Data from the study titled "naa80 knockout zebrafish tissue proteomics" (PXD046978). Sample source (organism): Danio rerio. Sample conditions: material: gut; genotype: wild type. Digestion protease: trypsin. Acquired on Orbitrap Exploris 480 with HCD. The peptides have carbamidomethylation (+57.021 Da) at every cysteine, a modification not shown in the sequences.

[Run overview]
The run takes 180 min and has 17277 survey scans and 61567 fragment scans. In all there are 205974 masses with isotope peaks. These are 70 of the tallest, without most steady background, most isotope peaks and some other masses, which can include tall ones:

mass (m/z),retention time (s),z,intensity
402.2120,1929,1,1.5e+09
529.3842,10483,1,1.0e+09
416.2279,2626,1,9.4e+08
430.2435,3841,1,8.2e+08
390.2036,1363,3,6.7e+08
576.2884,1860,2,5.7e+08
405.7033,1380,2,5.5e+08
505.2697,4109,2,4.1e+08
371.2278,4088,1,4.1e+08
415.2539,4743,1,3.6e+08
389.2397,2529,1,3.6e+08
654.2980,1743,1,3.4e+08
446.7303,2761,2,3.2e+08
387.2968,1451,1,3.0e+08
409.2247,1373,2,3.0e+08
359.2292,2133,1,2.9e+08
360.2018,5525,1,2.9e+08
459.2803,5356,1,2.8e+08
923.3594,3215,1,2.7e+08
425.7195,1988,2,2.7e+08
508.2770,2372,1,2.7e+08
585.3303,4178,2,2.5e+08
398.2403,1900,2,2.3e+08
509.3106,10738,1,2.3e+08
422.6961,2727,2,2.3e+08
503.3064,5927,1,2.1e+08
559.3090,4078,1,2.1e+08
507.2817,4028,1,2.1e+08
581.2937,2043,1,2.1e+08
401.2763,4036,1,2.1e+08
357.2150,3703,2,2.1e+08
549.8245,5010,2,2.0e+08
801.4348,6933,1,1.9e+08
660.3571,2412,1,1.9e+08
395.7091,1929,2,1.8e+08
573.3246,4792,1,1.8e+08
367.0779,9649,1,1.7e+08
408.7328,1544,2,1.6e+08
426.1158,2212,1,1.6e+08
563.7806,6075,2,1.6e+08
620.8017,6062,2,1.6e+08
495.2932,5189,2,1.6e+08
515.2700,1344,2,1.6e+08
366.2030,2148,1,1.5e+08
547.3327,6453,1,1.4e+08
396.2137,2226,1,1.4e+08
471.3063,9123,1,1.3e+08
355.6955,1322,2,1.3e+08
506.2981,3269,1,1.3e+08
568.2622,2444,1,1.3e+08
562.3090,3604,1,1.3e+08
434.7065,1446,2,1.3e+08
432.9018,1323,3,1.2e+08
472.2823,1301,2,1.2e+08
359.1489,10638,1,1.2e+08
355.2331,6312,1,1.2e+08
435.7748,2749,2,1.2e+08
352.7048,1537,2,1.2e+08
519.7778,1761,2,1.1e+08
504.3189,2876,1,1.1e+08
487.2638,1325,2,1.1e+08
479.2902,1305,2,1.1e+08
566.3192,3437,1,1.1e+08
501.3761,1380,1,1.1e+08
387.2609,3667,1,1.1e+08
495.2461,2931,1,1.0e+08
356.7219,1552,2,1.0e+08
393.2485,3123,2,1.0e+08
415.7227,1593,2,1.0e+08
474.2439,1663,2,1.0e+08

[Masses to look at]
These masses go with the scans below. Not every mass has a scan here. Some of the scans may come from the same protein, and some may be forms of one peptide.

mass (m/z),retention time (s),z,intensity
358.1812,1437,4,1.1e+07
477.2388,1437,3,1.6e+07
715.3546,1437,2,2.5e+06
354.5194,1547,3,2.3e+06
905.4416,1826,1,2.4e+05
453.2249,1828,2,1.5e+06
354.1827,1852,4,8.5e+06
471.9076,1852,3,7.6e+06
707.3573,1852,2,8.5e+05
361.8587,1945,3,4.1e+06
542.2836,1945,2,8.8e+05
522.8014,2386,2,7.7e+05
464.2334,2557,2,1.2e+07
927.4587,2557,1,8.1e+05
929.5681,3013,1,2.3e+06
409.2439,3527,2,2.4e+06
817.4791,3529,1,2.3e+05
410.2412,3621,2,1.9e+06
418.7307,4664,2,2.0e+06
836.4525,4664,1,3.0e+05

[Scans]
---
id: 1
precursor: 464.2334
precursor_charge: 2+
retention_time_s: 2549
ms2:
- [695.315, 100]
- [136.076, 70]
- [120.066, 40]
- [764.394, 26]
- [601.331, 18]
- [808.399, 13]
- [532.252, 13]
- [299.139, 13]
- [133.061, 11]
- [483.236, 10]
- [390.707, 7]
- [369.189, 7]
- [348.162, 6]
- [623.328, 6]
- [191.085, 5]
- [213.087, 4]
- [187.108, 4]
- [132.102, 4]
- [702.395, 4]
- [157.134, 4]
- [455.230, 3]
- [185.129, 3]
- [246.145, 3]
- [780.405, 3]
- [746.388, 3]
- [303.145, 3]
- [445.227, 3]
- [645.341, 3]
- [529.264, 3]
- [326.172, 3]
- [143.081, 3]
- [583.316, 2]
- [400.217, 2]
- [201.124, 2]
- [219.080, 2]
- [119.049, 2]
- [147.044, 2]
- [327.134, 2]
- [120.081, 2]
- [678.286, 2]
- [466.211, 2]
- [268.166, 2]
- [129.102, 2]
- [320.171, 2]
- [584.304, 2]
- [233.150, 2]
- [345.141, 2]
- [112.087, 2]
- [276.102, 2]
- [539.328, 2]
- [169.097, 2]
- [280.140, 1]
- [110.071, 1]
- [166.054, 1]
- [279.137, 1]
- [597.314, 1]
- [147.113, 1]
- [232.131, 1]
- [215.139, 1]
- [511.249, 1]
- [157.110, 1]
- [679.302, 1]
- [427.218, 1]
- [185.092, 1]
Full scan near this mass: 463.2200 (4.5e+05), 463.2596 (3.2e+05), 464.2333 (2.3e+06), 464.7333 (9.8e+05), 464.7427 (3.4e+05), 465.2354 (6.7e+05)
Match: YYRPDLT
Confidence in the match: 95%
Source protein: Proteasome subunit beta (psmb2, Q6DHI9)
Peak annotations:
| m/z | ion |
|---|---|
| 695.315 | b5 |
| 136.076 | Y immonium |
| 120.066 | y1 |
| 764.394 | y6 |
| 601.331 | y5 |
| 808.399 | b6 |
| 532.252 | int YRPD |
| 299.139 | a2 |
| 483.236 | b3 |
| 369.189 | int RPD |
| 348.162 | b5++ |
| 213.087 | int PD |
| 455.230 | parent-H2O++ |
| 780.405 | a6 |
| 746.388 | y6-H2O |
| 445.227 | y4 |
| 326.172 | int PDL |
| 583.316 | y5-H2O |
| 327.134 | b2 |
| 678.286 | b5-NH3 |
| 466.211 | b3-NH3 |
| 320.171 | int YR |
| 584.304 | y5-NH3 |
| 233.150 | y2 |
| 112.087 | R-NH3 immonium |
| 215.139 | y2-H2O |
| 427.218 | y4-H2O |
| 185.092 | int PD-CO |

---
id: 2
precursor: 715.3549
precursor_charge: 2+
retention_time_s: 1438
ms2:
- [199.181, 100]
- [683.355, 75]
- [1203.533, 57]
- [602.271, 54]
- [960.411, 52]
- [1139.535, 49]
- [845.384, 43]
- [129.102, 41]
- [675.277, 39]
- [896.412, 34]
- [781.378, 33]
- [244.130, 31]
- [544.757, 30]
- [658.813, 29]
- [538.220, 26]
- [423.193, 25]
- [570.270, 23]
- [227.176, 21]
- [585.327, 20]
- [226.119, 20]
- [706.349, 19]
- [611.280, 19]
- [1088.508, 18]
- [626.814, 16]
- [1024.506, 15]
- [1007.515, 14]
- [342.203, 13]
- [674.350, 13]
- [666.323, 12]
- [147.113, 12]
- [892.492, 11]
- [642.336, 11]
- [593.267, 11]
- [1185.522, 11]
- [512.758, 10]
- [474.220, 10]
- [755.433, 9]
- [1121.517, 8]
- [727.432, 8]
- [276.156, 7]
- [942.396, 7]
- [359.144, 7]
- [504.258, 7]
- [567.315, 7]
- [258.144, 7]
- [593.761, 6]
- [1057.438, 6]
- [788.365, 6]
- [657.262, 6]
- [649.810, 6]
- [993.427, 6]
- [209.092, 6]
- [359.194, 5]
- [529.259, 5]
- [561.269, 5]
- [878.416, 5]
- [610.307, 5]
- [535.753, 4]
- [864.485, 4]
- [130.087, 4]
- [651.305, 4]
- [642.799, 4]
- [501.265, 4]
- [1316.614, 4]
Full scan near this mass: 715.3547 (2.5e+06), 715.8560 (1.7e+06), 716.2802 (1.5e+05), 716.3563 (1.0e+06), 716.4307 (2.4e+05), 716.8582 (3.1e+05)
Match: LIDKDGIHDM[+15.9949]EK
Confidence in the match: 99%
Source protein: Proteasome subunit beta (psmb2, Q6DHI9)
Peak annotations:
| m/z | ion |
|---|---|
| 199.181 | a2 |
| 683.355 | parent-CH4SO++ |
| 1203.533 | y10 |
| 602.271 | y10++ |
| 960.411 | y8 |
| 1139.535 | y10-CH4SO |
| 845.384 | y7 |
| 129.102 | y1-H2O |
| 675.277 | y5 |
| 896.412 | y8-CH4SO |
| 244.130 | int DK |
| 544.757 | y9++ |
| 658.813 | y11++ |
| 538.220 | y4 |
| 423.193 | y3 |
| 570.270 | y10-CH4SO++ |
| 227.176 | b2 |
| 585.327 | b5 |
| 706.349 | parent-H2O++ |
| 611.280 | y5-CH4SO |
| 1088.508 | y9 |
| 626.814 | y11-CH4SO++ |
| 1024.506 | y9-CH4SO |
| 1007.515 | b9 |
| 342.203 | b3 |
| 147.113 | y1 |
| 892.492 | b8 |
| 593.267 | y10-H2O++ |
| 1185.522 | y10-H2O |
| 512.758 | y9-CH4SO++ |
| 474.220 | y4-CH4SO |
| 755.433 | b7 |
| 727.432 | a7 |
| 276.156 | y2 |
| 942.396 | y8-H2O |
| 504.258 | b9++ |
| 567.315 | b5-H2O |
| 258.144 | y2-H2O |
| 593.761 | y10-NH3++ |
| 788.365 | y6 |
| 657.262 | y5-H2O |
| 649.810 | y11-H2O++ |
| 359.194 | y3-CH4SO |
| 535.753 | y9-H2O++ |
| 130.087 | y1-NH3 |
| 1316.614 | y11 |

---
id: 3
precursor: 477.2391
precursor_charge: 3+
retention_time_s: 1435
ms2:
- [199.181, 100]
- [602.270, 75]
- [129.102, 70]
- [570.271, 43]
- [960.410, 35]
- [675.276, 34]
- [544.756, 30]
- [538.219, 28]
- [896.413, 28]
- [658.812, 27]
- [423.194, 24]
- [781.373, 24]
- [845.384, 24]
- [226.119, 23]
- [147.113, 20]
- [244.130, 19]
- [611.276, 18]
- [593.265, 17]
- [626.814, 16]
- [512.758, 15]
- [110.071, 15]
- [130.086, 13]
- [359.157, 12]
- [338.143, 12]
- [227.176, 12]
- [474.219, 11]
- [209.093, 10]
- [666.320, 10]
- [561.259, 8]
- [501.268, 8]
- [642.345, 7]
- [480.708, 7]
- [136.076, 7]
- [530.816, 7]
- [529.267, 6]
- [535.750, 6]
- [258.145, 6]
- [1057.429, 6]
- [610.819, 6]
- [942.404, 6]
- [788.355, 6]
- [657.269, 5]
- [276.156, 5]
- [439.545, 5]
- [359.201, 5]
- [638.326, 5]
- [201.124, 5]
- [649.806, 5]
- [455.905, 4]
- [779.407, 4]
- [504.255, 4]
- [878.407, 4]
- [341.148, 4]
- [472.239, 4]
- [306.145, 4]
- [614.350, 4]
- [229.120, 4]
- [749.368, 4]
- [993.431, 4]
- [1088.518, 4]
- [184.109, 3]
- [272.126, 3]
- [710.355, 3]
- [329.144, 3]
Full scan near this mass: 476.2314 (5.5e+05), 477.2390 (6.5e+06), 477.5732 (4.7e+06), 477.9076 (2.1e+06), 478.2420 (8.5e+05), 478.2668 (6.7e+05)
Same neutral mass as scan 2, at another charge and at about the same time. Shared peaks include scan 2's y4, y5, y6, y7, y8, y9++, y10++ and y11++.
Match: LIDKDGIHDM[+15.9949]EK
Confidence in the match: 99%
Source protein: Proteasome subunit beta (psmb2, Q6DHI9)
Peak annotations:
| m/z | ion |
|---|---|
| 199.181 | a2 |
| 602.270 | y10++ |
| 129.102 | y1-H2O |
| 570.271 | y10-CH4SO++ |
| 960.410 | y8 |
| 675.276 | y5 |
| 544.756 | y9++ |
| 538.219 | y4 |
| 896.413 | y8-CH4SO |
| 658.812 | y11++ |
| 423.194 | y3 |
| 845.384 | y7 |
| 147.113 | y1 |
| 244.130 | int DK |
| 611.276 | y5-CH4SO |
| 593.265 | y10-H2O++ |
| 626.814 | y11-CH4SO++ |
| 512.758 | y9-CH4SO++ |
| 110.071 | H immonium |
| 130.086 | y1-NH3 |
| 359.157 | int DKD |
| 338.143 | y5++ |
| 227.176 | b2 |
| 474.219 | y4-CH4SO |
| 642.345 | b6 |
| 480.708 | y8++ |
| 535.750 | y9-H2O++ |
| 258.145 | y2-H2O |
| 942.404 | y8-H2O |
| 788.355 | y6 |
| 657.269 | y5-H2O |
| 276.156 | y2 |
| 439.545 | y11+++ |
| 201.124 | int ID-CO |
| 649.806 | y11-H2O++ |
| 455.905 | parent-CH4SO+++ |
| 472.239 | int IDKD |
| 306.145 | y5-CH4SO++ |
| 614.350 | a6 |
| 229.120 | int ID |

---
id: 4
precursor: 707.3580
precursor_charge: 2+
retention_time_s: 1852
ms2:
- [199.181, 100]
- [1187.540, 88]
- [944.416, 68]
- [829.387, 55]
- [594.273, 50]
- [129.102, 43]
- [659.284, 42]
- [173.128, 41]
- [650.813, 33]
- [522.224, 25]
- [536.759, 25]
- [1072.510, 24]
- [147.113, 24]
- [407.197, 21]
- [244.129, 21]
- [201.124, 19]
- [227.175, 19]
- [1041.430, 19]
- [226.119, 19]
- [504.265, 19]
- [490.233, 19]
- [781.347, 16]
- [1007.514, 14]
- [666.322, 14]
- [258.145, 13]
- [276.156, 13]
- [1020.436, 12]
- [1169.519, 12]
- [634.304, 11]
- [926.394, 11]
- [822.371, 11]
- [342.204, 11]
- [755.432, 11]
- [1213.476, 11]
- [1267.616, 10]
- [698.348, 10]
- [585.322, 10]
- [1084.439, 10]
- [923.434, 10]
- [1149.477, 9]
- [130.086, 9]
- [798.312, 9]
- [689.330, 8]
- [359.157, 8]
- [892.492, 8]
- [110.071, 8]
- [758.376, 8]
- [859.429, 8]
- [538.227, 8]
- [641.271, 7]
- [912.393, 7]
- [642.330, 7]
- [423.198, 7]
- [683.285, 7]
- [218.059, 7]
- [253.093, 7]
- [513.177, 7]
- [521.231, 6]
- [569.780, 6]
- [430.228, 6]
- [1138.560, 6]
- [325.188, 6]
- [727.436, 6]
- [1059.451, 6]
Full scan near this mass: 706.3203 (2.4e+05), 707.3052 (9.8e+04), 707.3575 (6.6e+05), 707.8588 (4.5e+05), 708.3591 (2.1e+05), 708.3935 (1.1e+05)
Relative to scan 2, the neutral mass is about 15.99 Da lighter. Shared peaks include scan 2's b3, b5, b7, b8, b9, b9++, y1 and y2. Shifted by that mass: that scan's y3 to 407.197, y4 to 522.224, y5 to 659.284, y7 to 829.387, y8 to 944.416.
Match: LIDKDGIHDMEK
Confidence in the match: 99%
Source protein: Proteasome subunit beta (psmb2, Q6DHI9)
Peak annotations:
| m/z | ion |
|---|---|
| 199.181 | a2 |
| 1187.540 | y10 |
| 944.416 | y8 |
| 829.387 | y7 |
| 594.273 | y10++ |
| 129.102 | y1-H2O |
| 659.284 | y5 |
| 650.813 | y11++ |
| 522.224 | y4 |
| 536.759 | y9++ |
| 1072.510 | y9 |
| 147.113 | y1 |
| 407.197 | y3 |
| 244.129 | int DK |
| 227.175 | b2 |
| 504.265 | b9++ |
| 1007.514 | b9 |
| 258.145 | y2-H2O |
| 276.156 | y2 |
| 1169.519 | y10-H2O |
| 634.304 | b11++ |
| 342.204 | b3 |
| 755.432 | b7 |
| 698.348 | parent-H2O++ |
| 585.322 | b5 |
| 130.086 | y1-NH3 |
| 359.157 | int DKD |
| 892.492 | b8 |
| 110.071 | H immonium |
| 641.271 | y5-H2O |
| 423.198 | int DGIH |
| 253.093 | int HD |
| 513.177 | int HDME |
| 569.780 | b10++ |
| 1138.560 | b10 |
| 727.436 | a7 |

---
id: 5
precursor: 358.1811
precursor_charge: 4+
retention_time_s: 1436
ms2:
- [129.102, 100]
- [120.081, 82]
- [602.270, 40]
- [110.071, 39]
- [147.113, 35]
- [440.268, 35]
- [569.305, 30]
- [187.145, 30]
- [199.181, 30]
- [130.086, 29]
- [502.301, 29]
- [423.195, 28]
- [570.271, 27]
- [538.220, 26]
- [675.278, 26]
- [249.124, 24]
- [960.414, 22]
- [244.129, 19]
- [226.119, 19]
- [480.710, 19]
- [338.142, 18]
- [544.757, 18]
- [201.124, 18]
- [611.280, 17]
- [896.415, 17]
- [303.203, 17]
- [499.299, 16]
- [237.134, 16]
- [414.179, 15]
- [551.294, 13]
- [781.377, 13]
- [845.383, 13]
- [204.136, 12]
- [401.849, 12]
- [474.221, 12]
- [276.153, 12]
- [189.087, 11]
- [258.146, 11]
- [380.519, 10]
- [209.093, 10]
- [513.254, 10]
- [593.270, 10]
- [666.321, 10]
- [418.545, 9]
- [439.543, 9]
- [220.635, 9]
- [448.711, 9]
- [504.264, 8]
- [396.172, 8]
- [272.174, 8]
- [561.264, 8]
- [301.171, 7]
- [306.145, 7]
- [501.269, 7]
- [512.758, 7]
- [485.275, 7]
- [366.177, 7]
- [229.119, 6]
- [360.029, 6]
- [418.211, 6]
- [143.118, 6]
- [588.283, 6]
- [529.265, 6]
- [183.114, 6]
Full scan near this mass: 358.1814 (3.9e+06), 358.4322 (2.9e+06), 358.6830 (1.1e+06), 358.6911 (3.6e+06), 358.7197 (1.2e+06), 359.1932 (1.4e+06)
Same neutral mass as scan 2, at another charge and at about the same time. Recurring here: that scan's y2, y3, y4, y5, y7, y8, y9++ and y10++.
Match: LIDKDGIHDM[+15.9949]EK
Confidence in the match: 99%
Source protein: Proteasome subunit beta (psmb2, Q6DHI9)
Peak annotations:
| m/z | ion |
|---|---|
| 129.102 | y1-H2O |
| 602.270 | y10++ |
| 110.071 | H immonium |
| 147.113 | y1 |
| 199.181 | a2 |
| 130.086 | y1-NH3 |
| 423.195 | y3 |
| 570.271 | y10-CH4SO++ |
| 538.220 | y4 |
| 675.278 | y5 |
| 960.414 | y8 |
| 480.710 | y8++ |
| 338.142 | y5++ |
| 544.757 | y9++ |
| 611.280 | y5-CH4SO |
| 896.415 | y8-CH4SO |
| 845.383 | y7 |
| 401.849 | y10+++ |
| 474.221 | y4-CH4SO |
| 276.153 | y2 |
| 258.146 | y2-H2O |
| 593.270 | y10-H2O++ |
| 439.543 | y11+++ |
| 448.711 | y8-CH4SO++ |
| 504.264 | b9++ |
| 306.145 | y5-CH4SO++ |
| 512.758 | y9-CH4SO++ |
| 366.177 | int IHD |

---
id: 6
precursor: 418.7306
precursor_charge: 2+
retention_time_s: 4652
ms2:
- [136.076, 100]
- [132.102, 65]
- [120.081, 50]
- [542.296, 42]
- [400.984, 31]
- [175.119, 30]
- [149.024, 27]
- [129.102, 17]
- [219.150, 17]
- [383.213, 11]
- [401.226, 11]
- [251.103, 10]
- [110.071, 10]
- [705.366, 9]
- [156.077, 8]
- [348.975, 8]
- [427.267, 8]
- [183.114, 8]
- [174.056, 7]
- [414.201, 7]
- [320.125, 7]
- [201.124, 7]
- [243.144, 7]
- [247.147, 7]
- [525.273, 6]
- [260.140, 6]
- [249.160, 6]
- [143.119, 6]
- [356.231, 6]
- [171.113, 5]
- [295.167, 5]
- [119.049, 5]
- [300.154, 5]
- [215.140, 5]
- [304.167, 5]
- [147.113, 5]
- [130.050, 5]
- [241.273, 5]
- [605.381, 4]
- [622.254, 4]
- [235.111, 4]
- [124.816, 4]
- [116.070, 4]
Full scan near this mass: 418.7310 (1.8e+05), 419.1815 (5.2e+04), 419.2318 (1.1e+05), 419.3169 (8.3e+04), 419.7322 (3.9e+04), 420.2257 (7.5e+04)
Match: KNLADYL
Confidence in the match: 95%
Source protein: Proteasome subunit beta (psmb2, Q6DHI9)
Peak annotations:
| m/z | ion |
|---|---|
| 136.076 | Y immonium |
| 132.102 | y1 |
| 542.296 | b5 |
| 705.366 | b6 |
| 427.267 | b4 |
| 414.201 | int NLAD |
| 243.144 | b2 |
| 525.273 | b5-NH3 |
| 356.231 | b3 |
| 295.167 | y2 |

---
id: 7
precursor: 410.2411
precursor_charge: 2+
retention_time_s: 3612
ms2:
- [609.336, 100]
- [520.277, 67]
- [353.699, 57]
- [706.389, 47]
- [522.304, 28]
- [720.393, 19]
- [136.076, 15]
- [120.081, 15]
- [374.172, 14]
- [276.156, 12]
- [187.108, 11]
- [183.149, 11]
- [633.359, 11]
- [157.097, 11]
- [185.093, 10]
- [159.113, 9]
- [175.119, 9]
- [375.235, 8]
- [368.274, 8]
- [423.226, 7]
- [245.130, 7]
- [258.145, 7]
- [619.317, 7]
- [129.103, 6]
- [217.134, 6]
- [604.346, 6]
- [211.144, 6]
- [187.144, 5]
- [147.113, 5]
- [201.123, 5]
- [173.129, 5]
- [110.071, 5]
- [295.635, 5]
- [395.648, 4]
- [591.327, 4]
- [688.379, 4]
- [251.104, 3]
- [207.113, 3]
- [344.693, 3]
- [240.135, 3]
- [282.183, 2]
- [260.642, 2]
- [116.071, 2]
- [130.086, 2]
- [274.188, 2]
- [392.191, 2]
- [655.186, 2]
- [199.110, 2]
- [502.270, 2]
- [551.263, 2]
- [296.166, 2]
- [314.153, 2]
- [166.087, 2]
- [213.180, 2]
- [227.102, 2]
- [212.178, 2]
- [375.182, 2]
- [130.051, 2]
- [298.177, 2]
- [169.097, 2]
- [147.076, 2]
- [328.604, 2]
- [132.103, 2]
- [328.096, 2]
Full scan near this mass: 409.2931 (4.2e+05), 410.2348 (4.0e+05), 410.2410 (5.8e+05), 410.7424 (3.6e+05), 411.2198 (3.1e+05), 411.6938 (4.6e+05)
Match: LPSFTVR
Confidence in the match: 99%
Source protein: Proteasome subunit beta (psmb2, Q6DHI9)
Peak annotations:
| m/z | ion |
|---|---|
| 609.336 | y5 |
| 353.699 | y6++ |
| 706.389 | y6 |
| 522.304 | y4 |
| 120.081 | F immonium |
| 183.149 | a2 |
| 157.097 | int PS-CO |
| 185.093 | int PS |
| 175.119 | y1 |
| 375.235 | y3 |
| 211.144 | b2 |
| 201.123 | int TV |
| 173.129 | int TV-CO |
| 591.327 | y5-H2O |
| 688.379 | y6-H2O |
| 344.693 | y6-H2O++ |
| 274.188 | y2 |
| 296.166 | y5-H2O++ |
| 298.177 | b3 |

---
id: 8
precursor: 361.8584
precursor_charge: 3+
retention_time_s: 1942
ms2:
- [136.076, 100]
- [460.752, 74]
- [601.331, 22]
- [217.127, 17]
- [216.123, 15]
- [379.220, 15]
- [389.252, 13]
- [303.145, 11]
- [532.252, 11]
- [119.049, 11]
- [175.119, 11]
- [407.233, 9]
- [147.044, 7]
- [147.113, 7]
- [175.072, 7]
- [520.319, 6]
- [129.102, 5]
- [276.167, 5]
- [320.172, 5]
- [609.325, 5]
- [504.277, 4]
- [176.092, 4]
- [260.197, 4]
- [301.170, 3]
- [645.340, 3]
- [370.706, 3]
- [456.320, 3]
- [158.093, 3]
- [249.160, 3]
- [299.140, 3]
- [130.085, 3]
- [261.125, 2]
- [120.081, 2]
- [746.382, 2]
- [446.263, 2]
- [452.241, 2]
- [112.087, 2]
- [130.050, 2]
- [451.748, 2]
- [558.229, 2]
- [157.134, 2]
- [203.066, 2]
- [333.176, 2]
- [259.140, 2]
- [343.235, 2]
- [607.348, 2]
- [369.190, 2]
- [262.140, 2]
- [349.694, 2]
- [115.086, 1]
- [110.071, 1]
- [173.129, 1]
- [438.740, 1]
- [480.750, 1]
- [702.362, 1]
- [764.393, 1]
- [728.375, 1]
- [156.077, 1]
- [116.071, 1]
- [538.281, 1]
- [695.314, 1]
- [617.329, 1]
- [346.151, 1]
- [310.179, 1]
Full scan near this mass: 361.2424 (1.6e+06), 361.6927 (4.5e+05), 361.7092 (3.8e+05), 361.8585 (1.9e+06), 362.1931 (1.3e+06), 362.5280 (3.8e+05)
Relative to scan 1, the neutral mass is about 156.10 Da heavier. Shared peaks include scan 1's b5. Shifted by that mass: that scan's y1 to 276.167 (y2 here), y2 to 389.252 (y3 here), y4 to 601.331 (y5 here).
Match: YYRPDLTR
Confidence in the match: 99%
Source protein: Proteasome subunit beta (psmb2, Q6DHI9)
Peak annotations:
| m/z | ion |
|---|---|
| 136.076 | Y immonium |
| 460.752 | y7++ |
| 601.331 | y5 |
| 379.220 | y6++ |
| 389.252 | y3 |
| 532.252 | int YRPD |
| 175.119 | y1 |
| 276.167 | y2 |
| 320.172 | int YR |
| 504.277 | y4 |
| 301.170 | y5++ |
| 370.706 | y6-NH3++ |
| 158.093 | y1-NH3 |
| 299.140 | a2 |
| 452.241 | y7-NH3++ |
| 112.087 | R-NH3 immonium |
| 451.748 | y7-H2O++ |
| 259.140 | y2-NH3 |
| 369.190 | int RPD |
| 695.314 | b5 |

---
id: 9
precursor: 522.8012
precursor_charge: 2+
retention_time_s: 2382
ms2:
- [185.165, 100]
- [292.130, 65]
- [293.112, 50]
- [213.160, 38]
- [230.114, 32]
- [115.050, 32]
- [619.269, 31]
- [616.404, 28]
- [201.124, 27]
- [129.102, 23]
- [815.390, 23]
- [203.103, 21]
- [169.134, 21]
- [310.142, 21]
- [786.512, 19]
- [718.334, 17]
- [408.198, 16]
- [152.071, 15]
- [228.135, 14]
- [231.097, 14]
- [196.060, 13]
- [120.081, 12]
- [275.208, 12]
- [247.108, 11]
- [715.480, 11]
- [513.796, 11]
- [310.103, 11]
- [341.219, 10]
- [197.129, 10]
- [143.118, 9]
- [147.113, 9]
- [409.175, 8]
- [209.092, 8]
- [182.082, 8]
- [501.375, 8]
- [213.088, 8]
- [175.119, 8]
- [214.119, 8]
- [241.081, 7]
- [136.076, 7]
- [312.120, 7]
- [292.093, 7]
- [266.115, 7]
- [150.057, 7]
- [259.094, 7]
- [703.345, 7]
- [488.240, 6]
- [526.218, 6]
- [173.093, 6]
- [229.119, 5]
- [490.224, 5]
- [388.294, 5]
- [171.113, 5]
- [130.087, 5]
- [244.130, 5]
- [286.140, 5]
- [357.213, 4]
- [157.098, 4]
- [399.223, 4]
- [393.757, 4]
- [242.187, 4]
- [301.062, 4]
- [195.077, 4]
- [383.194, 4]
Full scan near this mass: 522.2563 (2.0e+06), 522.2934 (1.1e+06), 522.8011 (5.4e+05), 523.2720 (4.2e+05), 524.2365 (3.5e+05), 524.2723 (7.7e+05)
Match: EEAVDLLKK
Confidence in the match: 99%
Source protein: Proteasome subunit beta (psmb2, Q6DHI9)
Peak annotations:
| m/z | ion |
|---|---|
| 616.404 | y5 |
| 129.102 | y1-H2O |
| 786.512 | y7 |
| 231.097 | a2 |
| 275.208 | y2 |
| 715.480 | y6 |
| 513.796 | parent-H2O++ |
| 147.113 | y1 |
| 501.375 | y4 |
| 241.081 | b2-H2O |
| 312.120 | b3-H2O |
| 259.094 | b2 |
| 526.218 | b5-H2O |
| 388.294 | y3 |
| 130.087 | y1-NH3 |
| 393.757 | y7++ |

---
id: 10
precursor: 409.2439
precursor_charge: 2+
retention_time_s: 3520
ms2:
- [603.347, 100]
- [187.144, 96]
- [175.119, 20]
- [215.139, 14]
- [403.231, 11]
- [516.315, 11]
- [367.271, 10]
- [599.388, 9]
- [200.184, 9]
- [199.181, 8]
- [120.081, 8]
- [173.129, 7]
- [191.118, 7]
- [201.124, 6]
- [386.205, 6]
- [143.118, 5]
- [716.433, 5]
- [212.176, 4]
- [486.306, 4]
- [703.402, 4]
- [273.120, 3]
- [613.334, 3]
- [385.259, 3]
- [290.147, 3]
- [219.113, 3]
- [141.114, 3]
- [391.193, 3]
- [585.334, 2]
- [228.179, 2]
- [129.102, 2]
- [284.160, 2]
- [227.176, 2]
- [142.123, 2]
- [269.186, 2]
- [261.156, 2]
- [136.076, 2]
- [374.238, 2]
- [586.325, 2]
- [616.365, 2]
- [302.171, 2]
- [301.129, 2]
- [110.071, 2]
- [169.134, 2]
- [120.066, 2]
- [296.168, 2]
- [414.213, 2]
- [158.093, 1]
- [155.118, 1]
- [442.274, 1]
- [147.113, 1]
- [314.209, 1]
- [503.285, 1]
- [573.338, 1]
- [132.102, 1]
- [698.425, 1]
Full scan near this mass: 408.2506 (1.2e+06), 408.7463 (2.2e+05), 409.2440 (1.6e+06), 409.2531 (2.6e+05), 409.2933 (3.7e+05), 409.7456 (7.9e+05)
Match: TLSILDR
Confidence in the match: 99%
Source protein: Proteasome subunit beta (psmb2, Q6DHI9)
Peak annotations:
| m/z | ion |
|---|---|
| 603.347 | y5 |
| 187.144 | a2 |
| 175.119 | y1 |
| 215.139 | b2 |
| 403.231 | y3 |
| 516.315 | y4 |
| 199.181 | int IL-CO |
| 173.129 | int LS-CO |
| 201.124 | int LS |
| 386.205 | y3-NH3 |
| 716.433 | y6 |
| 273.120 | y2-NH3 |
| 290.147 | y2 |
| 585.334 | y5-H2O |
| 284.160 | b3-H2O |
| 227.176 | int IL |
| 586.325 | y5-NH3 |
| 302.171 | b3 |
| 158.093 | y1-NH3 |
| 314.209 | int LSI |
| 698.425 | y6-H2O |

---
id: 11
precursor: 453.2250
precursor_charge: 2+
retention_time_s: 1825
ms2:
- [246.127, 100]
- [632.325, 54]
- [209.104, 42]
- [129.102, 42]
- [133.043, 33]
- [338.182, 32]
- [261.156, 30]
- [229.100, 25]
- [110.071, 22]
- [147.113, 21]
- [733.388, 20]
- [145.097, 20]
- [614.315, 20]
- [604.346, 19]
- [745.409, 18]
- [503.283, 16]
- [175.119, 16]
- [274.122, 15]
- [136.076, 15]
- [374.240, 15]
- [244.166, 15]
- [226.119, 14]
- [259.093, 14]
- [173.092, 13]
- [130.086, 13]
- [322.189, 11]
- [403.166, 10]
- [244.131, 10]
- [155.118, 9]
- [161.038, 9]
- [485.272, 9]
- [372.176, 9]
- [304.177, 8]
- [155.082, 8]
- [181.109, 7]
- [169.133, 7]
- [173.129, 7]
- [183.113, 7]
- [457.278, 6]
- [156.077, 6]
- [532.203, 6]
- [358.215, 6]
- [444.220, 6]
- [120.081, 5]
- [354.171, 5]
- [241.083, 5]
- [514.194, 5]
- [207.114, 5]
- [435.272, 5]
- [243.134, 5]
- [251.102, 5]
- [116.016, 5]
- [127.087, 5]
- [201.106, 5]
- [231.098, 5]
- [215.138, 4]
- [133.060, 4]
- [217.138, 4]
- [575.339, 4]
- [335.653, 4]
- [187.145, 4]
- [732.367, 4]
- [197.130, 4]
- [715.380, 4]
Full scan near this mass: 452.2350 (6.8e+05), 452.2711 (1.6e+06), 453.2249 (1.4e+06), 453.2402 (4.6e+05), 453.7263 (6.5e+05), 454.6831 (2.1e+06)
Match: CLEELNK
Confidence in the match: 99%
Source protein: Proteasome subunit beta (psmb2, Q6DHI9)
Peak annotations:
| m/z | ion |
|---|---|
| 246.127 | a2 |
| 632.325 | y5 |
| 129.102 | y1-H2O |
| 133.043 | a1 |
| 261.156 | y2 |
| 147.113 | y1 |
| 614.315 | y5-H2O |
| 745.409 | y6 |
| 503.283 | y4 |
| 274.122 | b2 |
| 374.240 | y3 |
| 259.093 | int EE |
| 130.086 | y1-NH3 |
| 403.166 | b3 |
| 244.131 | y2-NH3 |
| 485.272 | y4-H2O |
| 372.176 | int LEE |
| 532.203 | b4 |
| 444.220 | parent-H2O++ |
| 241.083 | int EE-H2O |
| 514.194 | b4-H2O |
| 243.134 | int LE |
| 231.098 | int EE-CO |
| 215.138 | int LE-CO |

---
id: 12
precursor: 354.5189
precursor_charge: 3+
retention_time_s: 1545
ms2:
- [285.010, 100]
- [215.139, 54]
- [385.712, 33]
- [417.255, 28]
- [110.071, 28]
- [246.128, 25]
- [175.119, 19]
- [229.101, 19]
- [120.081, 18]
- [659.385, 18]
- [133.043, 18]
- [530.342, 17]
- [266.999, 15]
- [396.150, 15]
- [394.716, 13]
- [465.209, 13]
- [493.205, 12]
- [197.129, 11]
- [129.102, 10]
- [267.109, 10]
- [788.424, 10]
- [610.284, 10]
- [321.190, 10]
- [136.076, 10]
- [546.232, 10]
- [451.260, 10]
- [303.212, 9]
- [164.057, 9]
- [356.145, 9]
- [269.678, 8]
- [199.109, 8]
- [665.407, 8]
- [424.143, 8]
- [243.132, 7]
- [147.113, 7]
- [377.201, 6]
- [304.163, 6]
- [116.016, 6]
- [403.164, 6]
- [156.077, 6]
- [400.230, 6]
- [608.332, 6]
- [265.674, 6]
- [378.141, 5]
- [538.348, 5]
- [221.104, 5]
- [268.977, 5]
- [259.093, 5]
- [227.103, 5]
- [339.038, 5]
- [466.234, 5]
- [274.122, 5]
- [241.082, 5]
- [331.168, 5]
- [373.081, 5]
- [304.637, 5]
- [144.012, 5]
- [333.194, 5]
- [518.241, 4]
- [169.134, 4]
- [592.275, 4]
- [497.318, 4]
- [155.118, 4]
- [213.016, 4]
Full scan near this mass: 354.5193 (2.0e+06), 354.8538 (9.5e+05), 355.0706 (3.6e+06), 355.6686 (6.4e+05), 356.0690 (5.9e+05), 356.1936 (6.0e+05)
Compared with scan 11, the neutral mass is about 156.10 Da heavier. Shared peaks include that scan's b2 and b3. Moved by the same mass: scan 11's y1 to 303.212 (y2 here), y2 to 417.255 (y3 here), y3 to 530.342 (y4 here), y4 to 659.385 (y5 here), y5 to 788.424 (y6 here).
Match: CLEELNKR
Confidence in the match: 99%
Source protein: Proteasome subunit beta (psmb2, Q6DHI9)
Peak annotations:
| m/z | ion |
|---|---|
| 385.712 | y6-H2O++ |
| 417.255 | y3 |
| 246.128 | a2 |
| 175.119 | y1 |
| 659.385 | y5 |
| 133.043 | a1 |
| 530.342 | y4 |
| 394.716 | y6++ |
| 788.424 | y6 |
| 321.190 | y5-H2O++ |
| 451.260 | y7++ |
| 303.212 | y2 |
| 403.164 | b3 |
| 400.230 | y3-NH3 |
| 265.674 | y4++ |
| 274.122 | b2 |

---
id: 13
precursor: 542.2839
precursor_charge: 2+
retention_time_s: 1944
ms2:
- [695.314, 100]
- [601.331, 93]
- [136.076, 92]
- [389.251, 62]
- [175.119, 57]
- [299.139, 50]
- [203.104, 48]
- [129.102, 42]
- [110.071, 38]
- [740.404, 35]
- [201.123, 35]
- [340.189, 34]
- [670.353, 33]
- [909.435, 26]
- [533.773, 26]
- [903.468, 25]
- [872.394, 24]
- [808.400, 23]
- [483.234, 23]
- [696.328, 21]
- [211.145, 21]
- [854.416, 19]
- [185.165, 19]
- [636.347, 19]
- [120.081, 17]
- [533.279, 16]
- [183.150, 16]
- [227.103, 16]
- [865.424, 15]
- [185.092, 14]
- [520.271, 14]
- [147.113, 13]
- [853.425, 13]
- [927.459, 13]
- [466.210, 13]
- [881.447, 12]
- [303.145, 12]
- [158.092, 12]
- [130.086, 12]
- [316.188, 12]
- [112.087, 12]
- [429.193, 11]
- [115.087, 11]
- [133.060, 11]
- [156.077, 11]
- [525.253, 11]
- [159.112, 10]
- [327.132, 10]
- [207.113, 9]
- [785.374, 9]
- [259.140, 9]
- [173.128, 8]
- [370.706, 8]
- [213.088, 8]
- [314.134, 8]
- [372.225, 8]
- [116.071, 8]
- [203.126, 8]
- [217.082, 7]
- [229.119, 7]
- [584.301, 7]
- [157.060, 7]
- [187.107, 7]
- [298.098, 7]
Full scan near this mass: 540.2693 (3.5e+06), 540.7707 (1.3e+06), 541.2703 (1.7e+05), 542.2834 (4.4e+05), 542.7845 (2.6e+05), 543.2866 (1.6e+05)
The same neutral mass as scan 8, in a different charge state and at about the same time. Recurring here: scan 8's b5, y1, y3 and y5.
Match: YYRPDLTR
Confidence in the match: 95%
Source protein: Proteasome subunit beta (psmb2, Q6DHI9)
Peak annotations:
| m/z | ion |
|---|---|
| 695.314 | b5 |
| 601.331 | y5 |
| 136.076 | Y immonium |
| 389.251 | y3 |
| 175.119 | y1 |
| 299.139 | a2 |
| 740.404 | y6-NH3 |
| 201.123 | int DL-CO |
| 533.773 | parent-NH3++ |
| 903.468 | y7-NH3 |
| 808.400 | b6 |
| 483.234 | b3 |
| 533.279 | parent-H2O++ |
| 185.092 | int PD-CO |
| 466.210 | b3-NH3 |
| 158.092 | y1-NH3 |
| 112.087 | R-NH3 immonium |
| 327.132 | b2 |
| 259.140 | y2-NH3 |
| 370.706 | y6-NH3++ |
| 213.088 | int PD |
| 372.225 | y3-NH3 |
| 229.119 | int DL |
| 584.301 | y5-NH3 |

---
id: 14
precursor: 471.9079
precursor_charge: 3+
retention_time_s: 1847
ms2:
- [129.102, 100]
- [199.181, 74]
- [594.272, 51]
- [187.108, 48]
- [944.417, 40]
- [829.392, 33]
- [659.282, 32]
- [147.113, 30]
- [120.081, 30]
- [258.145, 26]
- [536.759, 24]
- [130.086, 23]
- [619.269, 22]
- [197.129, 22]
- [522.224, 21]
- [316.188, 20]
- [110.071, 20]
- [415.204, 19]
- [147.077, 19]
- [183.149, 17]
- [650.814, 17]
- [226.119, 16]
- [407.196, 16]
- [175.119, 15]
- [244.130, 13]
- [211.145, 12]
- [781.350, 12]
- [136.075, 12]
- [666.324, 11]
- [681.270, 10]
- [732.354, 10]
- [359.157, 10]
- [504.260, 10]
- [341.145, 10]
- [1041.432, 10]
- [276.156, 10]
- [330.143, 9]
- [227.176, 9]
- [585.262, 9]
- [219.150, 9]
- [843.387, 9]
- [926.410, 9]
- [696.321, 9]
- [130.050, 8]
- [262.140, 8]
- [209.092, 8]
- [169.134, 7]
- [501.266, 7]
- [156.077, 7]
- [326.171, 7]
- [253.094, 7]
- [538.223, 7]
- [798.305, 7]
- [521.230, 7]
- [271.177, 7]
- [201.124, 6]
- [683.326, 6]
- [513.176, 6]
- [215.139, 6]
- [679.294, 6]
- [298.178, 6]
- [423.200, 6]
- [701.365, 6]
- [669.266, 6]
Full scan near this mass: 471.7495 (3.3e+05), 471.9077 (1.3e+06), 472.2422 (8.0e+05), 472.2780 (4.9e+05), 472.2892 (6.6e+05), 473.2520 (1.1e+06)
The same neutral mass as scan 4, in a different charge state and at about the same time. Shared peaks include that scan's y3, y4, y5, y7, y8, y9++, y10++ and y11++.
Match: LIDKDGIHDMEK
Confidence in the match: 99%
Source protein: Proteasome subunit beta (psmb2, Q6DHI9)
Peak annotations:
| m/z | ion |
|---|---|
| 129.102 | y1-H2O |
| 199.181 | a2 |
| 594.272 | y10++ |
| 944.417 | y8 |
| 829.392 | y7 |
| 659.282 | y5 |
| 147.113 | y1 |
| 258.145 | y2-H2O |
| 536.759 | y9++ |
| 130.086 | y1-NH3 |
| 522.224 | y4 |
| 110.071 | H immonium |
| 650.814 | y11++ |
| 407.196 | y3 |
| 244.130 | int DK |
| 359.157 | int DKD |
| 504.260 | b9++ |
| 276.156 | y2 |
| 330.143 | y5++ |
| 227.176 | b2 |
| 585.262 | y10-H2O++ |
| 926.410 | y8-H2O |
| 253.094 | int HD |
| 513.176 | int HDME |
| 423.200 | int DGIH |

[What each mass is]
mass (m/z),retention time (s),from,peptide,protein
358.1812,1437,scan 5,LIDKDGIHDM[+15.9949]EK,psmb2
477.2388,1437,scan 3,LIDKDGIHDM[+15.9949]EK,psmb2
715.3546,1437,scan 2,LIDKDGIHDM[+15.9949]EK,psmb2
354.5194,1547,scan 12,CLEELNKR,psmb2
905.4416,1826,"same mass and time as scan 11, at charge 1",CLEELNK,psmb2
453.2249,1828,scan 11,CLEELNK,psmb2
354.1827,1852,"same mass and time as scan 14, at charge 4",LIDKDGIHDMEK,psmb2
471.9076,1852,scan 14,LIDKDGIHDMEK,psmb2
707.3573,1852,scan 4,LIDKDGIHDMEK,psmb2
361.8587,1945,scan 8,YYRPDLTR,psmb2
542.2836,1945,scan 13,YYRPDLTR,psmb2
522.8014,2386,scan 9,EEAVDLLKK,psmb2
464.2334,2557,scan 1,YYRPDLT,psmb2
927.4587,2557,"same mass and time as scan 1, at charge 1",YYRPDLT,psmb2
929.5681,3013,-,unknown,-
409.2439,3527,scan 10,TLSILDR,psmb2
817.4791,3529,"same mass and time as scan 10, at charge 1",TLSILDR,psmb2
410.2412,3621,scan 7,LPSFTVR,psmb2
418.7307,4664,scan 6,KNLADYL,psmb2
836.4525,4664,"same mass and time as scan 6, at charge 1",KNLADYL,psmb2

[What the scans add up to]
- Scans 1, 2, 3, 4, 5, 6, 7, 8, 9, 10, 11, 12, 13 and 14: 9 peptides of Proteasome subunit beta (psmb2, Q6DHI9). These scans cover residues 86-92, 139-170 and 175-193 of its 199 residues.